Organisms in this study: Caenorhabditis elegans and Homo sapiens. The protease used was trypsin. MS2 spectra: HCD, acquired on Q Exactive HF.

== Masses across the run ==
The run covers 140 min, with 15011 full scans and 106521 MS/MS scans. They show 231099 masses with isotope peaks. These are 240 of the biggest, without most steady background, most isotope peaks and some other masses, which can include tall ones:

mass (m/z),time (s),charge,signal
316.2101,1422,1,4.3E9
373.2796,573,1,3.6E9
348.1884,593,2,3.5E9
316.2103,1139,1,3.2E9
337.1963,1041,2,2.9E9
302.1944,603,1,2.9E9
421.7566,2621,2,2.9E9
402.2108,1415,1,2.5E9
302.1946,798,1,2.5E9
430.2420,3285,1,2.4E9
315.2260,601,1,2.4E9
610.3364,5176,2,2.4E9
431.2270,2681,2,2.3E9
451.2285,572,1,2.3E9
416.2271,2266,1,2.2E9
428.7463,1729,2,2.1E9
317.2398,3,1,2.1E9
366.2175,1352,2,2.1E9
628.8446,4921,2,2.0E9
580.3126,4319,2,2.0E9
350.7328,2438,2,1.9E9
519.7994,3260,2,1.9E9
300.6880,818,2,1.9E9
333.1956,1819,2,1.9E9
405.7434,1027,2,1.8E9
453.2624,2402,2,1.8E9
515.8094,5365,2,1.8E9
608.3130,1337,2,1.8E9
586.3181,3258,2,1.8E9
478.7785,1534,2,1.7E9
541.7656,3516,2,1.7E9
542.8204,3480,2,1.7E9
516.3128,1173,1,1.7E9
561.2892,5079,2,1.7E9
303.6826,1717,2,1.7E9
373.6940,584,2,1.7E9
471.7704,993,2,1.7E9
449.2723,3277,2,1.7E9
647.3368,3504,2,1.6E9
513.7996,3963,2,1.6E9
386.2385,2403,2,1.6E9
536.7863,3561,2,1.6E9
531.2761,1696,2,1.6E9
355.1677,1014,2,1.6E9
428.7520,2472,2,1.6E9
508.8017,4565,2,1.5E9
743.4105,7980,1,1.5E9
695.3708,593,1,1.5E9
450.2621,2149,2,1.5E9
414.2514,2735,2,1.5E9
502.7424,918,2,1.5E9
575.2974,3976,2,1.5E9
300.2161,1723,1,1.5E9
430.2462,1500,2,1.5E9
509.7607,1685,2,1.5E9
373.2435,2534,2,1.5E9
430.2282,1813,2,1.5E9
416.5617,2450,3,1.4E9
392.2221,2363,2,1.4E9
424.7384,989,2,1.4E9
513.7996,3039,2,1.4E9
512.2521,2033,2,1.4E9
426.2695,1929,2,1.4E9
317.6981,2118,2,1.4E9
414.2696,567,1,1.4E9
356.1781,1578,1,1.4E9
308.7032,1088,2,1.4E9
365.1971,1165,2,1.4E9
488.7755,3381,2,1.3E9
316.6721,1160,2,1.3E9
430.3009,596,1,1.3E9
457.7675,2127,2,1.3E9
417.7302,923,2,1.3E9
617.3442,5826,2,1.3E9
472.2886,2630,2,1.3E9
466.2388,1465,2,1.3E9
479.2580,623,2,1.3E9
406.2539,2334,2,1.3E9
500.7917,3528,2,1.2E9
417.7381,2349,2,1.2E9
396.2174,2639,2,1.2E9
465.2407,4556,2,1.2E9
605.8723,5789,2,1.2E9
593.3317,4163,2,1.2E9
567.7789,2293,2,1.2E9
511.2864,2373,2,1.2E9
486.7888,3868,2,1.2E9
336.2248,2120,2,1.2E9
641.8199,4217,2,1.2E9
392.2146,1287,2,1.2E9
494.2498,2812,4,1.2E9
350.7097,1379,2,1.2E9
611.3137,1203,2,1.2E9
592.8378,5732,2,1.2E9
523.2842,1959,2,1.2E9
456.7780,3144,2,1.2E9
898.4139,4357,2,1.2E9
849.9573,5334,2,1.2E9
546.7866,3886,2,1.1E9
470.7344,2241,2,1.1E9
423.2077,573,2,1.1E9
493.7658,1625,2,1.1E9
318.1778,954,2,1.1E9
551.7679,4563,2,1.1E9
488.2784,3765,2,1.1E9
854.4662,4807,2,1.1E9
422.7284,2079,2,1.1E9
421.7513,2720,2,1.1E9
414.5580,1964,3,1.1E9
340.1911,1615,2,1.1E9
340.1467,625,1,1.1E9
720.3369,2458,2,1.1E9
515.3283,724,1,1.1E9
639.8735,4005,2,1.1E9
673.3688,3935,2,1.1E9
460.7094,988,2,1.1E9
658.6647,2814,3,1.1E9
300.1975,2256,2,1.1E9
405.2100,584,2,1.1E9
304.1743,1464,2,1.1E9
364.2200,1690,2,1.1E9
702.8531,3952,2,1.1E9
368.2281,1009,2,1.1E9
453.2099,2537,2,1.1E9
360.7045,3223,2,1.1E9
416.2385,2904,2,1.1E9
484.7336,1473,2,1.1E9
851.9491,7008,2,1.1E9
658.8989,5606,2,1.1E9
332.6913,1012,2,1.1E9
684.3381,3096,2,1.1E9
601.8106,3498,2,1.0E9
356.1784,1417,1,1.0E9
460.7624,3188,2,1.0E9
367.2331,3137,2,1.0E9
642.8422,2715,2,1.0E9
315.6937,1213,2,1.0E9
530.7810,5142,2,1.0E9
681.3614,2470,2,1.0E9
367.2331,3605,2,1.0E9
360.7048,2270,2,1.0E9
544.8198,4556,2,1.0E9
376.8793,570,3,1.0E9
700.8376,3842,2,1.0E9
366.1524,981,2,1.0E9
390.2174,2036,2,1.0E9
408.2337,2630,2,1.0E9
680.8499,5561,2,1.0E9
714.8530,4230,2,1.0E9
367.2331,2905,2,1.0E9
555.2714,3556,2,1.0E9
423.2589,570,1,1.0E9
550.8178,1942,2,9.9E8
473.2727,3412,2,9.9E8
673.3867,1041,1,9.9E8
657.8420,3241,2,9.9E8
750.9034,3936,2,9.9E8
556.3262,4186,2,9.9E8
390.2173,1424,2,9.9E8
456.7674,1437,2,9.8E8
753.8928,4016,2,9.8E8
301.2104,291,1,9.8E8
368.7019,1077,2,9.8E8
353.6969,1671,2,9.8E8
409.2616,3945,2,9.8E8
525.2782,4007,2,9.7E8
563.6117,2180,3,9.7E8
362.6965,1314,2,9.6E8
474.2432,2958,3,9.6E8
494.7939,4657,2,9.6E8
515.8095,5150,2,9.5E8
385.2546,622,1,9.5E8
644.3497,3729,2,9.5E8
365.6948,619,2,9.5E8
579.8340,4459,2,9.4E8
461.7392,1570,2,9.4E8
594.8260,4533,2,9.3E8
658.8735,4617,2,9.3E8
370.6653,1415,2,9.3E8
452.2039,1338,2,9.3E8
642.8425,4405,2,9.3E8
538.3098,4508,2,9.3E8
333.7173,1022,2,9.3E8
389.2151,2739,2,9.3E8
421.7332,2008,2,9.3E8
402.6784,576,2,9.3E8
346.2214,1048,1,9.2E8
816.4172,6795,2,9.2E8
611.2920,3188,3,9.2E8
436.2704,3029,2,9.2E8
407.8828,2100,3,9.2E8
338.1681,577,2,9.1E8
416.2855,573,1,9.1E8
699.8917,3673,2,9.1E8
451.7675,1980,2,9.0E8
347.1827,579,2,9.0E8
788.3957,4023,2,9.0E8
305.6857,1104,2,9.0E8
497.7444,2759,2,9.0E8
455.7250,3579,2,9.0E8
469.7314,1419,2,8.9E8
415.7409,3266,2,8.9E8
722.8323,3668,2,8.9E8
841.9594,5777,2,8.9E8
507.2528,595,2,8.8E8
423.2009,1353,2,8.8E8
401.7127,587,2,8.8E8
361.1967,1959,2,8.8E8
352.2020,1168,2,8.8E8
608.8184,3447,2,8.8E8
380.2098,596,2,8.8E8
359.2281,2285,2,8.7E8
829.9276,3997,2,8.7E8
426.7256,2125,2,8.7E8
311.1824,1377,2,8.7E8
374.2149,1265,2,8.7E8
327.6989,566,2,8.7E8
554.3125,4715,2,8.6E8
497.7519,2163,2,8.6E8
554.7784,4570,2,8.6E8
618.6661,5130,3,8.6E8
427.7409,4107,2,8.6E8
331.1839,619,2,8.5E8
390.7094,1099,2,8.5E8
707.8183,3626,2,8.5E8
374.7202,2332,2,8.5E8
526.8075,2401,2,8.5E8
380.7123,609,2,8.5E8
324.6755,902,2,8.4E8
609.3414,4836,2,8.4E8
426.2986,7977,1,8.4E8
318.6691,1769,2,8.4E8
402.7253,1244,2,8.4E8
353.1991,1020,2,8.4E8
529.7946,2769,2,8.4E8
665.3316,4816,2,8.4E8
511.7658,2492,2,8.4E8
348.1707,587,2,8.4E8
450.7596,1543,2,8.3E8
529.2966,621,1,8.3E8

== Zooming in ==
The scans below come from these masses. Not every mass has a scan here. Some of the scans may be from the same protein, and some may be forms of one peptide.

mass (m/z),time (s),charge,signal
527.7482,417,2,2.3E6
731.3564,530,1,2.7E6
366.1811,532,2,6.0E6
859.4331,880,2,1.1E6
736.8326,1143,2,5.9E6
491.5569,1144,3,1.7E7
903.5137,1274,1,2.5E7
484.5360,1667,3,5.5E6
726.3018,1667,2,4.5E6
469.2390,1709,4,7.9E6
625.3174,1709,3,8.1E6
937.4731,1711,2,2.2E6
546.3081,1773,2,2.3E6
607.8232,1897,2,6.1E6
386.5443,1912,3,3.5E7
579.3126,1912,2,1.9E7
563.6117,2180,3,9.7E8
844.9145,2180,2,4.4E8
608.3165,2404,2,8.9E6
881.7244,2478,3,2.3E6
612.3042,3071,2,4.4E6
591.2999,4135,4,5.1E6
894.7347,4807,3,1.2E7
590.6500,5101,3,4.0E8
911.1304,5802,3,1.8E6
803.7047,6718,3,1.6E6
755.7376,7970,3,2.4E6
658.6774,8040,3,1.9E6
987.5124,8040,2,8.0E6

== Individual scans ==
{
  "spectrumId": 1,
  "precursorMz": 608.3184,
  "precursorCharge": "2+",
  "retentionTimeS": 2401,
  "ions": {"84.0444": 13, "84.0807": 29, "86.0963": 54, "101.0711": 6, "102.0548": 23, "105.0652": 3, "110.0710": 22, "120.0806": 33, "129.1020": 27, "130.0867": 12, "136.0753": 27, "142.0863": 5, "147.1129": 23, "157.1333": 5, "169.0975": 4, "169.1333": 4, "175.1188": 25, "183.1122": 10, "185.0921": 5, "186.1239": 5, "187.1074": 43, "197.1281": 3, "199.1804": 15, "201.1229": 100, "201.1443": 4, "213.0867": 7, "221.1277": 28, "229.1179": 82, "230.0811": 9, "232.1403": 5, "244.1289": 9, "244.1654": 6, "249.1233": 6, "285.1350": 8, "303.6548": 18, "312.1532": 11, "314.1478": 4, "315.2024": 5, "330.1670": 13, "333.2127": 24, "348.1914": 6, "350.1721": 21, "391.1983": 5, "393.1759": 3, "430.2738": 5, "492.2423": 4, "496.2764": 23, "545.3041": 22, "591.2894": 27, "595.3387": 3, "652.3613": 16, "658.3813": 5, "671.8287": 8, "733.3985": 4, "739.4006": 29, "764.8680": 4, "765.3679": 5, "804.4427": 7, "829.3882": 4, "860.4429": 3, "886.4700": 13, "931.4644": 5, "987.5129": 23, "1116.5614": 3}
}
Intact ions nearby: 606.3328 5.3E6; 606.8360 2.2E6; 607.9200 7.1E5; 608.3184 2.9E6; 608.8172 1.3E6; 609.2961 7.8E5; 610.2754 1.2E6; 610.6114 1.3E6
Putative IDs:
#1 VETFSGVYK[Carboxymethyl]K | 75%
Source protein: Small ribosomal subunit protein eS7 (RPS7, P62081, Homo sapiens), if the peptide is right
Marked peaks:
84.04	imm(E-H2O)
84.08	imm(K-NH3)
102.05	imm(E)
120.08	imm(F)
129.10	y1-H2O
130.09	y1-NH3
136.08	imm(Y)
147.11	y1
201.12	a2
221.13	int(TF-CO)
229.12	b2
244.13	int(SGV)
249.12	int(TF)
312.15	b3-H2O
315.20	y2-H2O
330.17	b3
333.21	y2
350.17	int(YK[Carboxymethyl])
391.20	int(FSGV)
393.18	int(TFSG)
496.28	y3
595.34	y4
652.36	y5
739.40	y6
886.47	y7
987.51	y8
1116.56	y9

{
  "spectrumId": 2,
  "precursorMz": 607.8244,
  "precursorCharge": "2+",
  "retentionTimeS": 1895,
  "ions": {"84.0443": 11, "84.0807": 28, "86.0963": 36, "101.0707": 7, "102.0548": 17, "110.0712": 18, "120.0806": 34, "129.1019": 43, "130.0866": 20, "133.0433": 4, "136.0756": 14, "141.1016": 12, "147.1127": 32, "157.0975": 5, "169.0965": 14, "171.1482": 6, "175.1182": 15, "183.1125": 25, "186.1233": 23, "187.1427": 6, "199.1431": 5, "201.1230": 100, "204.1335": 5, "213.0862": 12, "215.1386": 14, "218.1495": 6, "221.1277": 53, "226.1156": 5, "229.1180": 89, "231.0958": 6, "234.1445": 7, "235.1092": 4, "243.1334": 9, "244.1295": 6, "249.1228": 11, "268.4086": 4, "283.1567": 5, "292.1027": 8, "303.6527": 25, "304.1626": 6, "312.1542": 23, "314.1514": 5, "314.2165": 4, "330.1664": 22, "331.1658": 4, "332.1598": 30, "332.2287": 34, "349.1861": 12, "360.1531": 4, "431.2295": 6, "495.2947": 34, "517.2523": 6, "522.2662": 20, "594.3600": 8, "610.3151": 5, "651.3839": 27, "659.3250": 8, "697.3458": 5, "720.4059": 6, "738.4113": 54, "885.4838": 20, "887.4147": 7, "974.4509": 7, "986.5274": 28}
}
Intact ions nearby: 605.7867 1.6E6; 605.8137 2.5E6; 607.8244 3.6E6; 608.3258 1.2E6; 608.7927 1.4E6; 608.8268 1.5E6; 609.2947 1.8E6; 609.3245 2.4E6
Putative IDs:
#1 VETFSGVYK[Carbamidomethyl]K | 75%
Source protein: Small ribosomal subunit protein eS7 (RPS7, P62081, Homo sapiens), if the peptide is right
Marked peaks:
84.04	imm(E-H2O)
84.08	imm(K-NH3)
102.05	imm(E)
120.08	imm(F)
129.10	y1-H2O
130.09	y1-NH3
136.08	imm(Y)
147.11	y1
157.10	int(GV)
201.12	a2
213.09	int(ET-H2O)
221.13	int(TF-CO)
229.12	b2
231.10	int(ET)
235.11	int(FS)
244.13	int(SGV)
249.12	int(TF)
312.15	b3-H2O
314.22	y2-H2O
330.17	b3
332.23	y2
349.19	int(YK[Carbamidomethyl])
495.29	y3
594.36	y4
651.38	y5
720.41	y6-H2O
738.41	y6
885.48	y7
986.53	y8

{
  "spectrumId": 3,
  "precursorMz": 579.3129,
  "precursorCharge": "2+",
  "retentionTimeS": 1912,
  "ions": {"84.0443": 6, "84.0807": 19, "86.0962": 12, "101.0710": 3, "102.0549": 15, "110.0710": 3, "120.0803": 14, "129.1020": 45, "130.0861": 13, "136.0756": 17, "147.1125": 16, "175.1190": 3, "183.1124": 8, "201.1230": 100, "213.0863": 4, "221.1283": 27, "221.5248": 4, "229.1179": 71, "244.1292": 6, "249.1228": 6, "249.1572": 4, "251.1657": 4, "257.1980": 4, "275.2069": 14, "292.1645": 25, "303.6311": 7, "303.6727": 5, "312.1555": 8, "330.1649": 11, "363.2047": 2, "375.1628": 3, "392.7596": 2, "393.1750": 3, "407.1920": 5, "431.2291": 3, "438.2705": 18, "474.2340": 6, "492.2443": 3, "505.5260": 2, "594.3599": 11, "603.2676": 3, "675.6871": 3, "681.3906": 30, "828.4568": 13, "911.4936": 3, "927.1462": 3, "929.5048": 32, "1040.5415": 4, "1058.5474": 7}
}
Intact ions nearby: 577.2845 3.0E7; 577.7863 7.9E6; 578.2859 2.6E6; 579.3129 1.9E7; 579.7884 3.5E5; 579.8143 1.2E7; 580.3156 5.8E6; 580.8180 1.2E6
Putative IDs:
#1 VETFSGVYKK | 99%
Source protein: Small ribosomal subunit protein eS7 (RPS7, P62081, Homo sapiens)
Marked peaks:
84.04	imm(E-H2O)
84.08	imm(K-NH3)
102.05	imm(E)
120.08	imm(F)
129.10	y1-H2O
130.09	y1-NH3
136.08	imm(Y)
147.11	y1
201.12	a2
221.13	int(TF-CO)
229.12	b2
244.13	int(SGV)
249.12	int(TF)
257.20	y2-H2O
275.21	y2
292.16	int(YK)
312.16	b3-H2O
330.16	b3
393.18	int(TFSG)
407.19	int(SGVY)
438.27	y3
594.36	y5
681.39	y6
828.46	y7
911.49	y8-H2O
929.50	y8
1040.54	y9-H2O
1058.55	y9

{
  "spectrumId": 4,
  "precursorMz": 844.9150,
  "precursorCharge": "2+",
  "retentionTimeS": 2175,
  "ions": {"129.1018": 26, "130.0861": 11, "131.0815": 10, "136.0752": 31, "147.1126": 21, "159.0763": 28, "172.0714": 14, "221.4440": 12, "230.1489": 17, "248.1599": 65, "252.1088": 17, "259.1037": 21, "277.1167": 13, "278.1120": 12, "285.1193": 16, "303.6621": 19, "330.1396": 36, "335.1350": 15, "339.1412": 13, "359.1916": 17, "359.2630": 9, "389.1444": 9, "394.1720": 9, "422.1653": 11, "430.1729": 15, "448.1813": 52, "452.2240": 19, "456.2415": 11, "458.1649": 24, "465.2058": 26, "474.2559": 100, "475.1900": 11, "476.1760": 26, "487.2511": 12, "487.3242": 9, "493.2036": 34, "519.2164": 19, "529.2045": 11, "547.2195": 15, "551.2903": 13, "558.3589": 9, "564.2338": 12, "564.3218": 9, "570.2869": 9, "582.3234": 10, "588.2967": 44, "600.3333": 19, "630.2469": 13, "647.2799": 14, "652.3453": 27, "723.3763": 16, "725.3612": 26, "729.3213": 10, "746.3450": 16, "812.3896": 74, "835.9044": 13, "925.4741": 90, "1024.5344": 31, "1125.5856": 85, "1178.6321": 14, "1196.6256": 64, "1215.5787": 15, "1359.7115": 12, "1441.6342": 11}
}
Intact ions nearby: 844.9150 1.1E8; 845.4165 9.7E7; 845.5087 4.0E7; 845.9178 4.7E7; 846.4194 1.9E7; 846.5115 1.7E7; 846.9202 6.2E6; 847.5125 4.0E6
Putative IDs:
#1 ASGNYATVISHNPETK | 99%
Source protein: Large ribosomal subunit protein uL2 (RPL8, P62917, Homo sapiens)
Marked peaks:
129.10	y1-H2O
130.09	y1-NH3
131.08	a2
136.08	imm(Y)
147.11	y1
159.08	b2
172.07	int(GN)
230.15	y2-H2O
248.16	y2
252.11	int(HN)
259.10	int(SGN)
278.11	int(NY)
330.14	b4
335.14	int(GNY)
339.14	int(SHN)
359.19	y3-H2O
422.17	int(SGNY)
452.22	int(ISHN)
456.24	y4-H2O
465.21	a5
474.26	y4
475.19	b5-H2O
476.18	b5-NH3
493.20	b5
547.22	b6-NH3
564.23	b6
570.29	y5-H2O
588.30	y5
647.28	b7-H2O
725.36	y6
746.35	b8-H2O
812.39	y7
835.90	precursor-H2O 2+
925.47	y8
1024.53	y9
1125.59	y10
1196.63	y11
1215.58	b12

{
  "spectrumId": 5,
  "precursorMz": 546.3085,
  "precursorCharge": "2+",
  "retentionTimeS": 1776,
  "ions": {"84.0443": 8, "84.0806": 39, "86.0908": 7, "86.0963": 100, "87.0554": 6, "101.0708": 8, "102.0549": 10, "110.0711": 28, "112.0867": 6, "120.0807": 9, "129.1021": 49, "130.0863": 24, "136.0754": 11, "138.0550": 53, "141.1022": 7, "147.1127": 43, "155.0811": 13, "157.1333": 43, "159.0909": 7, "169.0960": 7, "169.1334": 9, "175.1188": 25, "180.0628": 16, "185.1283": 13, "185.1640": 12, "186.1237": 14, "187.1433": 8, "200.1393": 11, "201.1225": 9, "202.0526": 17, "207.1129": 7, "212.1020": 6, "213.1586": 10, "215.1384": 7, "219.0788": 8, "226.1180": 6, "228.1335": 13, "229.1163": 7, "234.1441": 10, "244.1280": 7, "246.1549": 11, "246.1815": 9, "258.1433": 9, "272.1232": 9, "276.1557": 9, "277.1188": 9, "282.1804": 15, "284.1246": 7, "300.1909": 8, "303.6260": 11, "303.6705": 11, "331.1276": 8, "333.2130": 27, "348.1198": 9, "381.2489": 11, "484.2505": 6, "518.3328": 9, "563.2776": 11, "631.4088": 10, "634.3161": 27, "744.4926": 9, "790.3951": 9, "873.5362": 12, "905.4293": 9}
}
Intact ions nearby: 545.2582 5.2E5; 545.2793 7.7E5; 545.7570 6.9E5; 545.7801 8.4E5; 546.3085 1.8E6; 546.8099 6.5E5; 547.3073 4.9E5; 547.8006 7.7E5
Putative IDs:
#1 AM[Oxidation]ELLK[Carbamidomethyl]VSK | 90%
Source protein: Large ribosomal subunit protein eL36 (RPL36, Q9Y3U8, Homo sapiens)
Marked peaks:
84.04	imm(E-H2O)
84.08	imm(K-NH3)
86.10	imm(L/I)
102.05	imm(E)
129.10	y1-H2O
130.09	y1-NH3
147.11	y1
155.08	b2-CH4SO
219.08	b2
234.14	y2
284.12	b3-CH4SO
333.21	y3
348.12	b3
518.33	y4
631.41	y5
744.49	y6
873.54	y7

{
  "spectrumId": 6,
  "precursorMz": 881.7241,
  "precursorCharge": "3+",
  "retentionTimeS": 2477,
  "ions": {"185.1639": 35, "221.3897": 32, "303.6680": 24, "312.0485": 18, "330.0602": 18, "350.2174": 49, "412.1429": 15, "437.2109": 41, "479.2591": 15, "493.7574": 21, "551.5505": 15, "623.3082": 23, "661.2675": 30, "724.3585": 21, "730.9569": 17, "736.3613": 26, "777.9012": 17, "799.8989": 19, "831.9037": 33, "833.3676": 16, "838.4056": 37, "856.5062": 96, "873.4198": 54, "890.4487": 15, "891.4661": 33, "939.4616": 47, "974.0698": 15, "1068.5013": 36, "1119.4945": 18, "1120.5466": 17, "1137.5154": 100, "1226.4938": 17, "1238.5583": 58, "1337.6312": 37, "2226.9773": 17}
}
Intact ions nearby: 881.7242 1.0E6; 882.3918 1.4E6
Putative IDs:
#1 VDSAM[Oxidation]ETSMMSVQENIHMLSEEK as its M+1 isotope | 20%
#2 VDSAMETSMM[Oxidation]SVQENIHMLSEEK as its M+1 isotope | 20%
#3 VDSAMETSM[Oxidation]MSVQENIHMLSEEK as its M+1 isotope | 15%
Source protein: RB1-inducible coiled-coil protein 1 (RB1CC1, Q8TDY2, Homo sapiens), if the peptide is right
Marked peaks (best match):
437.21	y7 2+
493.76	y8 2+
736.36	y6
873.42	y7
1119.49	b20 2+

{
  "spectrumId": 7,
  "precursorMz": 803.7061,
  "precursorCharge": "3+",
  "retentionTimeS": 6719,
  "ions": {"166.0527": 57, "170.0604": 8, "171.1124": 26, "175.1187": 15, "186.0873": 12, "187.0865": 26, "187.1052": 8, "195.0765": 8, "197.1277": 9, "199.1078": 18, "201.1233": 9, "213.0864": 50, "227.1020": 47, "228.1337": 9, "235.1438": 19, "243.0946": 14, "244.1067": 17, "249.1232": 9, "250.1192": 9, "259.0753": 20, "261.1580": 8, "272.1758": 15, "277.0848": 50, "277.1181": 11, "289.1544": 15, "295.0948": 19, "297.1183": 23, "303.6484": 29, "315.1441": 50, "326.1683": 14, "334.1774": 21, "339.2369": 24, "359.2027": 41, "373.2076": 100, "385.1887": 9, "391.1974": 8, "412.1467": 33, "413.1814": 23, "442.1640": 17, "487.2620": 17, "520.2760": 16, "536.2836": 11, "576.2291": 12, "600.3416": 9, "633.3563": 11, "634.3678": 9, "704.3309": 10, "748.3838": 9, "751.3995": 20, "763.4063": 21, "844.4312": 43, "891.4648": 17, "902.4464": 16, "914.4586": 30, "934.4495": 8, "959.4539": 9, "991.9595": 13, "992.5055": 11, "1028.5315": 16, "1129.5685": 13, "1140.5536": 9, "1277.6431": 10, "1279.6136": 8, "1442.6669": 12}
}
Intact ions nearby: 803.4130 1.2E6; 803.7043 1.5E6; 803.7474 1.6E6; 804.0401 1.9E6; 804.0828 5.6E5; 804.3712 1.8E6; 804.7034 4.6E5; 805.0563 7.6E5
Putative IDs:
#1 AGWLDSELNM[Oxidation]FTHQYLQPSR | 90%
Source protein: Mitofusin-2 (MFN2, O95140, Homo sapiens)
Marked peaks:
175.12	y1
315.14	b3
359.20	y3
373.21	y6-H2O 2+
487.26	y4
600.34	y5
763.41	y6
891.46	y7
1028.53	y8
1129.57	y9

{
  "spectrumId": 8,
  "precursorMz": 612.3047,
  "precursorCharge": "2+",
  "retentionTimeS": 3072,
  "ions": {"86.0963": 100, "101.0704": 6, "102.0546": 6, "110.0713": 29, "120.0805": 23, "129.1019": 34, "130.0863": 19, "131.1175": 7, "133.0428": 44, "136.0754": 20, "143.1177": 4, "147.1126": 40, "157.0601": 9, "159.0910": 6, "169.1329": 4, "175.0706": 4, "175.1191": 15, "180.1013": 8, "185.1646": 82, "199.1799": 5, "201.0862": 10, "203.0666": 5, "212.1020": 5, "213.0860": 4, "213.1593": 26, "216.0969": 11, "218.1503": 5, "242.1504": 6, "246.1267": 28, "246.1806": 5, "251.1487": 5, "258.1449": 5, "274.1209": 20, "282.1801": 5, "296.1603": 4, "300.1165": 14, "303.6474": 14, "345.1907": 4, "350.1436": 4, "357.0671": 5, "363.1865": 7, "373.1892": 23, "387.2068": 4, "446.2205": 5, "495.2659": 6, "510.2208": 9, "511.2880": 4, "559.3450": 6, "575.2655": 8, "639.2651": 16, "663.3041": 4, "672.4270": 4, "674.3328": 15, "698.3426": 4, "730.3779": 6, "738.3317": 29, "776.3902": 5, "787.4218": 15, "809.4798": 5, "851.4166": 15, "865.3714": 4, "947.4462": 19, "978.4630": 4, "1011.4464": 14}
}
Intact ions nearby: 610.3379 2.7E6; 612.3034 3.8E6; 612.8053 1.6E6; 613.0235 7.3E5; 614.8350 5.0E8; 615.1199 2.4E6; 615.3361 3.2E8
Putative IDs:
#1 VLC[Carbamidomethyl]LVEM[Oxidation]SEK | 99%
Source protein: Armadillo repeat-containing X-linked protein 3 (ARMCX3, Q9UH62, Homo sapiens)
Marked peaks:
86.10	imm(L/I)
102.05	imm(E)
129.10	y1-H2O
130.09	y1-NH3
133.04	imm(C(cam))
147.11	y1
185.16	a2
213.16	b2
246.13	int(LC[Carbamidomethyl]-CO)
258.14	y2-H2O
274.12	int(LC[Carbamidomethyl])
345.19	a3
363.19	y3
373.19	b3
387.21	int(LC[Carbamidomethyl]L)
446.22	y4-CH4SO
510.22	y4
575.27	y5-CH4SO
639.27	y5
674.33	y6-CH4SO
738.33	y6
787.42	y7-CH4SO
851.42	y7
947.45	y8-CH4SO
1011.45	y8

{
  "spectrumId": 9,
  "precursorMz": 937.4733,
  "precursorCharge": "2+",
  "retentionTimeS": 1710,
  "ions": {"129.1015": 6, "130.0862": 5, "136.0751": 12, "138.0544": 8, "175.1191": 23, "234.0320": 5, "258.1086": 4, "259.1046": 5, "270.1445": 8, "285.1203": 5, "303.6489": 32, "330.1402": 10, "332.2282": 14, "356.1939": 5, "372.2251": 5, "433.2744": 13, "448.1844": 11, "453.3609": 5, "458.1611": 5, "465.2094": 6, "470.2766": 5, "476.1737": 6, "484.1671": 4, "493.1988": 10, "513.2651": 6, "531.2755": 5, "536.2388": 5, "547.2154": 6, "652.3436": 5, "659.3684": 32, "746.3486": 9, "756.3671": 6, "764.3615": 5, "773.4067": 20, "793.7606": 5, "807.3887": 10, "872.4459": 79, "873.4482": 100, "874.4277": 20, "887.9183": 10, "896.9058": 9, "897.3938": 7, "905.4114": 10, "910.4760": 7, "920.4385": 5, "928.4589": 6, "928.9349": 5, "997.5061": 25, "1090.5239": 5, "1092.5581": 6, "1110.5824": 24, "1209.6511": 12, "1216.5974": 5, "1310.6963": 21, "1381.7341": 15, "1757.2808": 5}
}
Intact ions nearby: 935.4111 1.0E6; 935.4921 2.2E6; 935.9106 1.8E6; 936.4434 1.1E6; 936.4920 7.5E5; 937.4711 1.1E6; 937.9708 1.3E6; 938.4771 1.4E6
Relative to scan 4, the neutral mass is about 185.12 Da heavier. Recurring here: scan 4's b4 and b5. Shifted by that mass: that scan's y1 to 332.23 (y2 here), y2 to 433.27 (y3 here), y4 to 659.37 (y5 here), y5 to 773.41 (y6 here), y6 to 910.48 (y7 here).
Putative IDs:
#1 ASGNYATVISHNPETK[Carbamidomethyl]K | 75%
Source protein: Large ribosomal subunit protein uL2 (RPL8, P62917, Homo sapiens), if the peptide is right
Marked peaks:
129.10	y1-H2O
130.09	y1-NH3
136.08	imm(Y)
259.10	int(SGN)
330.14	b4
332.23	y2
433.27	y3
465.21	a5
476.17	b5-NH3
493.20	b5
513.27	int(PETK[Carbamidomethyl])
547.22	b6-NH3
659.37	y5
746.35	b8-H2O
764.36	b8
773.41	y6
910.48	y7
928.46	precursor-H2O 2+
997.51	y8
1092.56	y9-H2O
1110.58	y9
1209.65	y10
1310.70	y11
1381.73	y12

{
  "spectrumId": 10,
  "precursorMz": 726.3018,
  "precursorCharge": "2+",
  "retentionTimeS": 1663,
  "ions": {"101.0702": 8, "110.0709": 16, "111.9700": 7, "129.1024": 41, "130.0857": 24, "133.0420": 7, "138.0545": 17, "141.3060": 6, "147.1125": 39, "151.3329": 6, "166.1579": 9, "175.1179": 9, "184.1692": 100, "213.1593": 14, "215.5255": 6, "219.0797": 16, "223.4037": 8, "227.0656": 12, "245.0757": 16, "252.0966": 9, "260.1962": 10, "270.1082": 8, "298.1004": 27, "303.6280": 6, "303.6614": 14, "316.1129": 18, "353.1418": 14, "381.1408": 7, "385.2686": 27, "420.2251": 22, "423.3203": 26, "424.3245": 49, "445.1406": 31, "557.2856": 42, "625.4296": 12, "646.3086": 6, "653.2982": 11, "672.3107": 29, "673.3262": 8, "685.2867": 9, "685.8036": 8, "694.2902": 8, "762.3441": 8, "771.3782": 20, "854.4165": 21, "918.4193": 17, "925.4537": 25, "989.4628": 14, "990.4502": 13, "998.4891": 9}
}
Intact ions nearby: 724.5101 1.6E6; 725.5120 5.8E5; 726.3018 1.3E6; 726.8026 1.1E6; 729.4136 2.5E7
Putative IDs:
#1 EDAM[Oxidation]AM[Oxidation]VDHC[Carbamidomethyl]LK | 99%
Source protein: Matrin-3 (MATR3, P43243, Homo sapiens)
Marked peaks:
110.07	imm(H)
129.10	y1-H2O
130.09	y1-NH3
133.04	imm(C(cam))
147.11	y1
227.07	b2-H2O
245.08	b2
260.20	y2
298.10	b3-H2O
316.11	b3
420.23	y3
445.14	b4-H2O
557.29	y4
672.31	y5
771.38	y6
854.42	y7-CH4SO
918.42	y7
925.45	y8-CH4SO

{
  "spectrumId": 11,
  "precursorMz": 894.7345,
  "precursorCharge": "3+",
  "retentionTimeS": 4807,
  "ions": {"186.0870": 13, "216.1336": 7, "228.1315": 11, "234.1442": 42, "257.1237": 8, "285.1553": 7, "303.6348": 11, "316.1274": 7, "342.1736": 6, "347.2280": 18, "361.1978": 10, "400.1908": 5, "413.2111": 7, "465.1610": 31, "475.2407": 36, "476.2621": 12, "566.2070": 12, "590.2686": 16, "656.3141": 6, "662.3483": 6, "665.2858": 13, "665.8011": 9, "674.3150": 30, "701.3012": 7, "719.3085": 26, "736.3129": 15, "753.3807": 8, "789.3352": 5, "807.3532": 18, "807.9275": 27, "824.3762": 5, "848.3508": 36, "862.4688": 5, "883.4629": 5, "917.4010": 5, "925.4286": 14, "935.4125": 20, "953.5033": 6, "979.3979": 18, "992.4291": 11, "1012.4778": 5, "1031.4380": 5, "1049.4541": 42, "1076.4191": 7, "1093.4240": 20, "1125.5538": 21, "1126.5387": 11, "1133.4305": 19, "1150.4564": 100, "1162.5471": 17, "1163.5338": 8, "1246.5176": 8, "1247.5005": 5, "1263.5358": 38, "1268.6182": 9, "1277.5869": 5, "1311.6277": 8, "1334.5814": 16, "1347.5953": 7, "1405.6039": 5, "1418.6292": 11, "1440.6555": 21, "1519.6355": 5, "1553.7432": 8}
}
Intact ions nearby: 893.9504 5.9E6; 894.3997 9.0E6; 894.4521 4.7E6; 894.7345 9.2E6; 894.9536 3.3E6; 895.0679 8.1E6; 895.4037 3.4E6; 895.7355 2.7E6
Putative IDs:
#1 GPC[Carbamidomethyl]WDQSSKASAQDAGDHVQPPEGR as its M+2 isotope | 60%
Source protein: PIN2/TERF1-interacting telomerase inhibitor 1 (PINX1, Q96BK5, Homo sapiens), if the peptide is right
Marked peaks:
342.17	y6 2+
925.43	y18 2+
1162.55	y11
1263.54	y23 2+
1277.59	y12
1405.60	y13

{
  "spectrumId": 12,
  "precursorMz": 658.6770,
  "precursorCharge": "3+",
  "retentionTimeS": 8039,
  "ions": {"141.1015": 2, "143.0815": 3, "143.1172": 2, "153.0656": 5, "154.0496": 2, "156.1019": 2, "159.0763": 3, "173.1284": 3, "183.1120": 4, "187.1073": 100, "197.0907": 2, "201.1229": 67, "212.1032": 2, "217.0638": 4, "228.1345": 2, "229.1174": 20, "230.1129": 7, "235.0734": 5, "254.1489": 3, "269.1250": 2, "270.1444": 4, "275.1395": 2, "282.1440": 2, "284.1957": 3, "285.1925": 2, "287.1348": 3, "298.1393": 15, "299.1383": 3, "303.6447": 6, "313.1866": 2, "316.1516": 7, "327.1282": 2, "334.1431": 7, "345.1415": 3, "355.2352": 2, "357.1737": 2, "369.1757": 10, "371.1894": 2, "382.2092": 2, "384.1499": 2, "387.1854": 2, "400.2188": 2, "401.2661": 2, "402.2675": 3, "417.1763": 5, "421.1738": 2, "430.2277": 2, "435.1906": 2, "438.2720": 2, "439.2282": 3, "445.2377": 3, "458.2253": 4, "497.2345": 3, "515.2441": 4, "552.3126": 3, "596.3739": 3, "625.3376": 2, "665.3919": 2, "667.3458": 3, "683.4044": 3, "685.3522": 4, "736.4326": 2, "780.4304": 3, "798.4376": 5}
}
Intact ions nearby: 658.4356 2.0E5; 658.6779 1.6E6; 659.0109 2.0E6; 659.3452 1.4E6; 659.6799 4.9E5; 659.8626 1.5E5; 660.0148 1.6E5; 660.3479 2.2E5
Putative IDs:
#1 DLSAAGIGLLAAATQSLSM[Oxidation]PA | 99%
Source protein: Matrin-3 (MATR3, P43243, Homo sapiens)
Marked peaks:
143.08	int(AA)
159.08	int(SA)
187.11	y2
201.12	a2
212.10	int(TQ-H2O)
217.06	int(SM[Oxidation]-H2O)
228.13	int(GIG)
229.12	b2
230.11	int(TQ)
235.07	int(SM[Oxidation])
270.14	y3-CH4SO
284.20	int(IGL)
287.13	int(SAAG)
298.14	b3-H2O
313.19	int(AAGI)
316.15	b3
334.14	y3
355.24	int(GLLA)
357.17	y4-CH4SO
369.18	b4-H2O
387.19	b4
421.17	y4
430.23	a5
435.19	int(SLSM[Oxidation])
458.23	b5
497.23	b6-H2O
515.24	b6
667.35	b8-H2O
685.35	b8
780.43	b9-H2O
798.44	b9

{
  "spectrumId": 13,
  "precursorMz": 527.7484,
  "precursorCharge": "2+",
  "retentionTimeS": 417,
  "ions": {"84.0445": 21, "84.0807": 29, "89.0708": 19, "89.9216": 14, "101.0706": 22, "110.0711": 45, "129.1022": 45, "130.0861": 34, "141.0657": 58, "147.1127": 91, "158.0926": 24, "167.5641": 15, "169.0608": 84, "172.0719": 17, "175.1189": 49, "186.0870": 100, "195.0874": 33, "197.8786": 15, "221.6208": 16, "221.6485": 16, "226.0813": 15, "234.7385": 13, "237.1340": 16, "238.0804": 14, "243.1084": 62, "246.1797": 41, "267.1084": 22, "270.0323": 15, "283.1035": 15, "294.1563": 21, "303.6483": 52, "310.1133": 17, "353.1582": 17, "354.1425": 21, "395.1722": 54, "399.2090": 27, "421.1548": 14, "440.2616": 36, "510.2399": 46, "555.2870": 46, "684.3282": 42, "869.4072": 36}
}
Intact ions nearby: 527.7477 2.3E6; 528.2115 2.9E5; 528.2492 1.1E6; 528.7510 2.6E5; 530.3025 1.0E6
Putative IDs:
#1 ANGQEN[Deamidated]GHVK | 99%
Source protein: Myristoylated alanine-rich C-kinase substrate (MARCKS, P29966, Homo sapiens) (or a close relative)
Marked peaks:
84.04	imm(E-H2O)
84.08	imm(K-NH3)
101.07	imm(Q)
110.07	imm(H)
129.10	y1-H2O
130.09	y1-NH3
147.11	y1
158.09	a2
169.06	b2-NH3
172.07	int(NG)
186.09	b2
195.09	int(GH)
226.08	b3-NH3
237.13	int(HV)
243.11	b3
246.18	y2
294.16	int(GHV)
310.11	int(N[Deamidated]GH)
353.16	b4-H2O
354.14	b4-NH3
440.26	y4
555.29	y5
684.33	y6
869.41	y8

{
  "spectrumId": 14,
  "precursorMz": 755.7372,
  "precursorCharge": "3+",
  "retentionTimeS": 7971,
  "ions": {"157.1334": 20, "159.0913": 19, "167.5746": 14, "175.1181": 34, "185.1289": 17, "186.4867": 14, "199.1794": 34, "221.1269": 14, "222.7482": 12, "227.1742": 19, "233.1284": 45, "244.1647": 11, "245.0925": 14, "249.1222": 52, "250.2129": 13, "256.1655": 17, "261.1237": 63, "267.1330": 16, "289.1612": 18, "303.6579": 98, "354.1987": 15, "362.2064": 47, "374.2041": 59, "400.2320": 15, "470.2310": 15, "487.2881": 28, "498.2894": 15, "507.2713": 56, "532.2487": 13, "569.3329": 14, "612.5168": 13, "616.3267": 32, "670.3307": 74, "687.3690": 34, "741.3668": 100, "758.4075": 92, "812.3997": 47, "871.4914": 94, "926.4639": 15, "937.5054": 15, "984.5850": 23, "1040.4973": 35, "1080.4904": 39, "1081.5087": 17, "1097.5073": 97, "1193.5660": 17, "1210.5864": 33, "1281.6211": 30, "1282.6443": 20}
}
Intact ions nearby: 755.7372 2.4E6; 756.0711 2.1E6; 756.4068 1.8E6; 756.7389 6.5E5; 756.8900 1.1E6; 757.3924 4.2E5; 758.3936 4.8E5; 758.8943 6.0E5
Putative IDs:
#1 PYILEAALIALGNNAAYAFNR | 99%
Source protein: Armadillo repeat-containing X-linked protein 3 (ARMCX3, Q9UH62, Homo sapiens)
Marked peaks:
157.13	int(AL-CO)
175.12	y1
185.13	int(AL)
199.18	int(IL-CO)
227.17	int(IL)
233.13	a2
256.17	int(AAL)
261.12	b2
289.16	y2
374.20	b3
487.29	b4
507.27	y4
616.33	b5
670.33	y5
687.37	b6
741.37	y6
758.41	b7
812.40	y7
871.49	b8
926.46	y8
937.51	y18-H2O 2+
984.59	b9
1040.50	y9
1080.49	y10-NH3
1097.51	y10
1193.57	y11-NH3
1210.59	y11
1281.62	y12

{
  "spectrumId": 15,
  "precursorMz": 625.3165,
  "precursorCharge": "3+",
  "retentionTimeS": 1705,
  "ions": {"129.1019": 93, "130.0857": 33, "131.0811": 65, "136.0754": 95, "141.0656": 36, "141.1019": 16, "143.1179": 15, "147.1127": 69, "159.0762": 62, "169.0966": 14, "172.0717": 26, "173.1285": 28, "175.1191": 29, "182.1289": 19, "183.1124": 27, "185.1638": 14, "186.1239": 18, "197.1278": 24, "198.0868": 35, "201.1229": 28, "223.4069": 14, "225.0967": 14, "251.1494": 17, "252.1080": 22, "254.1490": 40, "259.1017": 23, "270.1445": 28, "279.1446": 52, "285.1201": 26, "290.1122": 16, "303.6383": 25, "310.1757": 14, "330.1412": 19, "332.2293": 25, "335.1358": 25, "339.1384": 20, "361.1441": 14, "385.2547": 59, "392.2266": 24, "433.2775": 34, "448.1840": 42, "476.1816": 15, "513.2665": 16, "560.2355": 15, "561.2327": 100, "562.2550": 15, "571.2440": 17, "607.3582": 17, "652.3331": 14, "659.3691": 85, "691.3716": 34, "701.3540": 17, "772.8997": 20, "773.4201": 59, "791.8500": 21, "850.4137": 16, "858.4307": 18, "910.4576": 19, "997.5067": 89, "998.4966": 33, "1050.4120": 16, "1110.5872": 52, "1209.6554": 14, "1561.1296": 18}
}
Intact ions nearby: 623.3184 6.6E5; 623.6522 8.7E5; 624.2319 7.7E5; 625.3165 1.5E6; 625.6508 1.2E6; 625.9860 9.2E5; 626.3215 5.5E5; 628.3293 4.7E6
Against scan 4, the neutral mass is about 185.11 Da heavier. The peaks in common include scan 4's b2, b4 and y1. Moved by the same mass: that scan's y2 to 433.28 (y3 here), y4 to 659.37 (y5 here), y5 to 773.42 (y6 here), y6 to 910.46 (y7 here), y7 to 997.51 (y8 here).
Putative IDs:
#1 ASGNYATVISHNPETK[Carbamidomethyl]K | 90%
Source protein: Large ribosomal subunit protein uL2 (RPL8, P62917, Homo sapiens)
Marked peaks:
129.10	y1-H2O
130.09	y1-NH3
131.08	a2
136.08	imm(Y)
141.07	b2-H2O
147.11	y1
159.08	b2
172.07	int(GN)
173.13	int(TV-CO)
183.11	int(TV-H2O)
198.09	b3-H2O
201.12	int(TV)
225.10	int(SH)
252.11	int(HN)
259.10	int(SGN)
330.14	b4
332.23	y2
335.14	int(GNY)
339.14	int(SHN)
433.28	y3
476.18	b5-NH3
513.27	int(PETK[Carbamidomethyl])
659.37	y5
691.37	y12 2+
772.90	y13 2+
773.42	y6
858.43	y15 2+
910.46	y7
997.51	y8
1110.59	y9
1209.66	y10

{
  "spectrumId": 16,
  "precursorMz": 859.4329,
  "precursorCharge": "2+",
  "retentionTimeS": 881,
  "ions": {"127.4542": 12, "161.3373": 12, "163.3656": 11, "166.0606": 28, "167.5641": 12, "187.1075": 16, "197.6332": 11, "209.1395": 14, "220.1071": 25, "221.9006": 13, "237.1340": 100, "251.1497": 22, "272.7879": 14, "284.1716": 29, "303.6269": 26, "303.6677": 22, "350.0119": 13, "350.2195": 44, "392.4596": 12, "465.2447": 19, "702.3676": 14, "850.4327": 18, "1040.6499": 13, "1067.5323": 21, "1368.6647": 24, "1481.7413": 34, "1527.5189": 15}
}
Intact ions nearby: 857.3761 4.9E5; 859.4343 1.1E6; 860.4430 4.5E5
Putative IDs:
#1 VHLDK[Carboxymethyl]AQQNNVEHK | 40%
Source protein: Small ribosomal subunit protein eS7 (RPS7, P62081, Homo sapiens), if the peptide is right
Marked peaks:
209.14	a2
237.13	b2
251.15	int(HL)
284.17	y2
350.22	b3
465.24	b4
850.43	b7
1067.53	y9
1368.66	y11
1481.74	y12

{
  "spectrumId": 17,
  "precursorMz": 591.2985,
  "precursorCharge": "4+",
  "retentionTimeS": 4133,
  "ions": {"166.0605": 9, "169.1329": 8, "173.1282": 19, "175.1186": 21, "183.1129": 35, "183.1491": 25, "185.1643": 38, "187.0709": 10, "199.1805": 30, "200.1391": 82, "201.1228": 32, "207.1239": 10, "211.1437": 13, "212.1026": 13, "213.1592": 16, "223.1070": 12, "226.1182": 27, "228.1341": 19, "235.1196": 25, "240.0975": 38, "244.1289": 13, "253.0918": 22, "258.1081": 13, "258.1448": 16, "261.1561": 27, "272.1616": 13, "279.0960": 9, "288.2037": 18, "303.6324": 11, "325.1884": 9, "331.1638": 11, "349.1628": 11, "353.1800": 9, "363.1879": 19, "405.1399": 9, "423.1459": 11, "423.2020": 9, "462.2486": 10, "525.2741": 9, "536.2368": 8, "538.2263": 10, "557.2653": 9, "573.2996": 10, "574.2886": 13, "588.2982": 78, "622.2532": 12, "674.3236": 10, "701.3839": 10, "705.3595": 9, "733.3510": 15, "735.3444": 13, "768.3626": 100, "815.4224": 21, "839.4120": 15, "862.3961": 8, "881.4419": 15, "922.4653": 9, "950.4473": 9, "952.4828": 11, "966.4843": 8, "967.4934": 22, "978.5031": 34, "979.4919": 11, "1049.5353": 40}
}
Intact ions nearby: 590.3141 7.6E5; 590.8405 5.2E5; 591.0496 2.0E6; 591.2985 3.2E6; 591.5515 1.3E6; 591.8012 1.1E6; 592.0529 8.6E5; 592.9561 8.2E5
Putative IDs:
#1 NLDAVHDITVAYPHNIPQSEK as its M+1 isotope | 85%
Source protein: Lysocardiolipin acyltransferase 1 (LCLAT1, Q6UWP7, Homo sapiens)
Marked peaks:
200.14	a2
228.13	b2
258.14	y2-H2O
272.16	int(TVA)
325.19	int(NIP)
349.16	int(PHN)
363.19	y3
423.20	int(DAVH)
462.25	int(PHNI)
525.27	y9 2+
588.30	y5
701.38	y6
705.36	b13 2+
815.42	y7
952.48	y8
979.49	b9
1049.54	y9

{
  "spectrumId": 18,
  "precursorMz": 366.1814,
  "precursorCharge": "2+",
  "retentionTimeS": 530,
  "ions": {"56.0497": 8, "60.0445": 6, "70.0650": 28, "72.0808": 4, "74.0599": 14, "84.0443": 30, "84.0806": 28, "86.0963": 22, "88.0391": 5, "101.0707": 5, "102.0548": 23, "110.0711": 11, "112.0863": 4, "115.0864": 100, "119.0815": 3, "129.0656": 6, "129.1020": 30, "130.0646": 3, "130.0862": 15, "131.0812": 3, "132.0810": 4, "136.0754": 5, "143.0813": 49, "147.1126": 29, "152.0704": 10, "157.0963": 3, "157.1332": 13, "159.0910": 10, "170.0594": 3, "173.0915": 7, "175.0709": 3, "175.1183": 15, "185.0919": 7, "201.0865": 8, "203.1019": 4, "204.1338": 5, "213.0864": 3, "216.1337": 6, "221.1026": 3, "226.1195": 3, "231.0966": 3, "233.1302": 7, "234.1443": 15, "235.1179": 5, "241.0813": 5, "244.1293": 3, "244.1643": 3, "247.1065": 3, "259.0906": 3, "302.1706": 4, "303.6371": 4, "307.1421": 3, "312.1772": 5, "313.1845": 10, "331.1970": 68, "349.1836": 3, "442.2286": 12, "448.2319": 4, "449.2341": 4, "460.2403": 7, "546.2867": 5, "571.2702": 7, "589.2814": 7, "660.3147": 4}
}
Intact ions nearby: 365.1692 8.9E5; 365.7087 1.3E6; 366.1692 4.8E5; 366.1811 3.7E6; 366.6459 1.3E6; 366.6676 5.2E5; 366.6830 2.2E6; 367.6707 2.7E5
Putative IDs:
#1 AAEEPSK | 99%
Source protein: Myristoylated alanine-rich C-kinase substrate (MARCKS, P29966, Homo sapiens)
Marked peaks:
60.04	imm(S)
70.07	imm(P)
84.04	imm(E-H2O)
84.08	imm(K-NH3)
102.05	imm(E)
115.09	a2
129.10	y1-H2O
130.09	y1-NH3
143.08	b2
147.11	y1
157.10	int(PS-CO)
173.09	int(AE-CO)
185.09	int(PS)
201.09	int(AE)
216.13	y2-H2O
231.10	int(EE-CO)
234.14	y2
241.08	int(EE-H2O)
244.13	a3
259.09	int(EE)
313.18	y3-H2O
331.20	y3
442.23	y4-H2O
460.24	y4
571.27	y5-H2O
589.28	y5
660.31	y6

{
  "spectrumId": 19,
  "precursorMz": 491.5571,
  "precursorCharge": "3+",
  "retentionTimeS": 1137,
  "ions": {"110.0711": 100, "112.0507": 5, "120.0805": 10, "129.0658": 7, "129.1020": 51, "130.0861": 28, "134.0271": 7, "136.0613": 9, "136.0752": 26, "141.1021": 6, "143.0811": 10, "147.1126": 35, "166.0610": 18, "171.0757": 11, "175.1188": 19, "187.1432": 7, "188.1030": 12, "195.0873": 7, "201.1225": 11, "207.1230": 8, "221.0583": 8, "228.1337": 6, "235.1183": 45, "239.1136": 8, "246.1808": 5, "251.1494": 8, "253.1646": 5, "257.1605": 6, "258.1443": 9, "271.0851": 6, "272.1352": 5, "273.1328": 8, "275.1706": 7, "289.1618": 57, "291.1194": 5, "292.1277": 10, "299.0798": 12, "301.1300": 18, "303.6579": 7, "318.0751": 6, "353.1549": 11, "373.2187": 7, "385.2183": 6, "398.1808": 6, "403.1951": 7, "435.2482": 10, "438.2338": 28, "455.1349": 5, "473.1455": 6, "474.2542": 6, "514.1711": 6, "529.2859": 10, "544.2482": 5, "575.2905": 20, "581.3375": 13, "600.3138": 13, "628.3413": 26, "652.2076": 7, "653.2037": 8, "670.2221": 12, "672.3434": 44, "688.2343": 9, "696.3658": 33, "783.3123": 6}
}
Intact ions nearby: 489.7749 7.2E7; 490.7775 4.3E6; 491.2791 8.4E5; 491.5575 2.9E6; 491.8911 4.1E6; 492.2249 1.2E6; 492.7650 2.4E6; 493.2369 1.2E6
Putative IDs:
#1 N[Deamidated]THC[Carbamidomethyl]SSLPHYQK | 95%
Source protein: Matrin-3 (MATR3, P43243, Homo sapiens)
Marked peaks:
110.07	imm(H)
129.10	y1-H2O
130.09	y1-NH3
136.08	imm(Y)
147.11	y1
257.16	y2-H2O
258.14	y2-NH3
275.17	y2
398.18	int(PHY)
438.23	y3
514.17	b4
575.29	y4
670.22	b6-H2O
672.34	y5
688.23	b6
783.31	b7-H2O

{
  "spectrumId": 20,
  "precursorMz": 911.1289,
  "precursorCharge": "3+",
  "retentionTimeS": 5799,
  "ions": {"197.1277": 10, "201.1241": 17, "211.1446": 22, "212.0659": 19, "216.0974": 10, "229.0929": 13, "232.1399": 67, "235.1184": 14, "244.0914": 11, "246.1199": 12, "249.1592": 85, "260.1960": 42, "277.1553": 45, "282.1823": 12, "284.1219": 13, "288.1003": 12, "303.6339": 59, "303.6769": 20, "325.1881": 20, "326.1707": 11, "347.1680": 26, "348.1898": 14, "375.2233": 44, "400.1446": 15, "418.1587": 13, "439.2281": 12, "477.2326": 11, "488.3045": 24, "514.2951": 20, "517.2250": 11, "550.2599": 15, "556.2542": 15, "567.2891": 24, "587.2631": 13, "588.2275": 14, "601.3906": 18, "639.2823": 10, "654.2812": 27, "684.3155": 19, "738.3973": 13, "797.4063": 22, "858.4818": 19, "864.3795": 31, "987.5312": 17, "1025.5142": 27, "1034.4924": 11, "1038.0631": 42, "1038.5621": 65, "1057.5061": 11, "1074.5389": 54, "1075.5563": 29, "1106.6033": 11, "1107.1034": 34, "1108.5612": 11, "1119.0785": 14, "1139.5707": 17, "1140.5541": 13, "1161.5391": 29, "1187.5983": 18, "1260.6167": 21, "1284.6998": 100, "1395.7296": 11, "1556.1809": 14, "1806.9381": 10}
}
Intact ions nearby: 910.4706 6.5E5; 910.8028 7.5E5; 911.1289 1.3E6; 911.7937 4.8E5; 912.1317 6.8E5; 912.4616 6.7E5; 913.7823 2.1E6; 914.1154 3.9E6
Putative IDs: no peptide assigned

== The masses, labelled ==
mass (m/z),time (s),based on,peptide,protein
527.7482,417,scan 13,ANGQEN[Deamidated]GHVK,MARCKS (or a close relative)
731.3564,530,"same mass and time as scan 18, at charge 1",AAEEPSK,MARCKS
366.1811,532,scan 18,AAEEPSK,MARCKS
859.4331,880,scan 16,VHLDK[Carboxymethyl]AQQNNVEHK (only a guess),"RPS7, if the peptide is right"
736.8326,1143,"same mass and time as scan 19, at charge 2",N[Deamidated]THC[Carbamidomethyl]SSLPHYQK,MATR3
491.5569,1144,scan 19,N[Deamidated]THC[Carbamidomethyl]SSLPHYQK,MATR3
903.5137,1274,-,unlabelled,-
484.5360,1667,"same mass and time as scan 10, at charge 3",EDAM[Oxidation]AM[Oxidation]VDHC[Carbamidomethyl]LK,MATR3
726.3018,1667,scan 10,EDAM[Oxidation]AM[Oxidation]VDHC[Carbamidomethyl]LK,MATR3
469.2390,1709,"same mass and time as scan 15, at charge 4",ASGNYATVISHNPETK[Carbamidomethyl]K,RPL8
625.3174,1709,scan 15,ASGNYATVISHNPETK[Carbamidomethyl]K,RPL8
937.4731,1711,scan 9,ASGNYATVISHNPETK[Carbamidomethyl]K (uncertain),"RPL8, if the peptide is right"
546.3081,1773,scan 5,AM[Oxidation]ELLK[Carbamidomethyl]VSK,RPL36
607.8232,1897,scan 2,VETFSGVYK[Carbamidomethyl]K (uncertain),"RPS7, if the peptide is right"
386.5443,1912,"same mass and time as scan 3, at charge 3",VETFSGVYKK,RPS7
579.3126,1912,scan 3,VETFSGVYKK,RPS7
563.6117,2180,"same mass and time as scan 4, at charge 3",ASGNYATVISHNPETK,RPL8
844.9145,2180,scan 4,ASGNYATVISHNPETK,RPL8
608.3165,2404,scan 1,VETFSGVYK[Carboxymethyl]K (uncertain),"RPS7, if the peptide is right"
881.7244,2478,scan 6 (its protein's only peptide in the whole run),VDSAM[Oxidation]ETSMMSVQENIHMLSEEK as its M+1 isotope (only a guess),"RB1CC1, if the peptide is right (rests on one peptide)"
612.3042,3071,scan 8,VLC[Carbamidomethyl]LVEM[Oxidation]SEK,ARMCX3
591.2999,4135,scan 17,NLDAVHDITVAYPHNIPQSEK as its M+1 isotope,LCLAT1
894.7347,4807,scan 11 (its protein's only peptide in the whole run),GPC[Carbamidomethyl]WDQSSKASAQDAGDHVQPPEGR as its M+2 isotope (uncertain),"PINX1, if the peptide is right (rests on one peptide)"
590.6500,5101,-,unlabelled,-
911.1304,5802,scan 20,unlabelled,-
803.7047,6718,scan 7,AGWLDSELNM[Oxidation]FTHQYLQPSR,MFN2
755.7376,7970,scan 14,PYILEAALIALGNNAAYAFNR,ARMCX3
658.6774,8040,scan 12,DLSAAGIGLLAAATQSLSM[Oxidation]PA,MATR3
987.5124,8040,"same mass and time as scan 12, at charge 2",DLSAAGIGLLAAATQSLSM[Oxidation]PA,MATR3

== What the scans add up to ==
- Scans 4 and 15: 2 peptides of Large ribosomal subunit protein uL2 (RPL8, P62917, Homo sapiens). These scans cover residues 129-145 of its 257 residues. Scan 9 may belong here too.
- Scans 8 and 14: 2 peptides of Armadillo repeat-containing X-linked protein 3 (ARMCX3, Q9UH62, Homo sapiens). These scans cover residues 126-156 of its 379 residues.
- Scans 10, 12 and 19: 3 peptides of Matrin-3 (MATR3, P43243, Homo sapiens). These scans cover residues 20-40, 543-554 and 818-829 of its 847 residues.
- Scans 13 and 18: 2 peptides of Myristoylated alanine-rich C-kinase substrate (MARCKS, P29966, Homo sapiens). These scans cover residues 31-40 and 257-263 of its 332 residues. 1 of the peptides could also come from a close relative.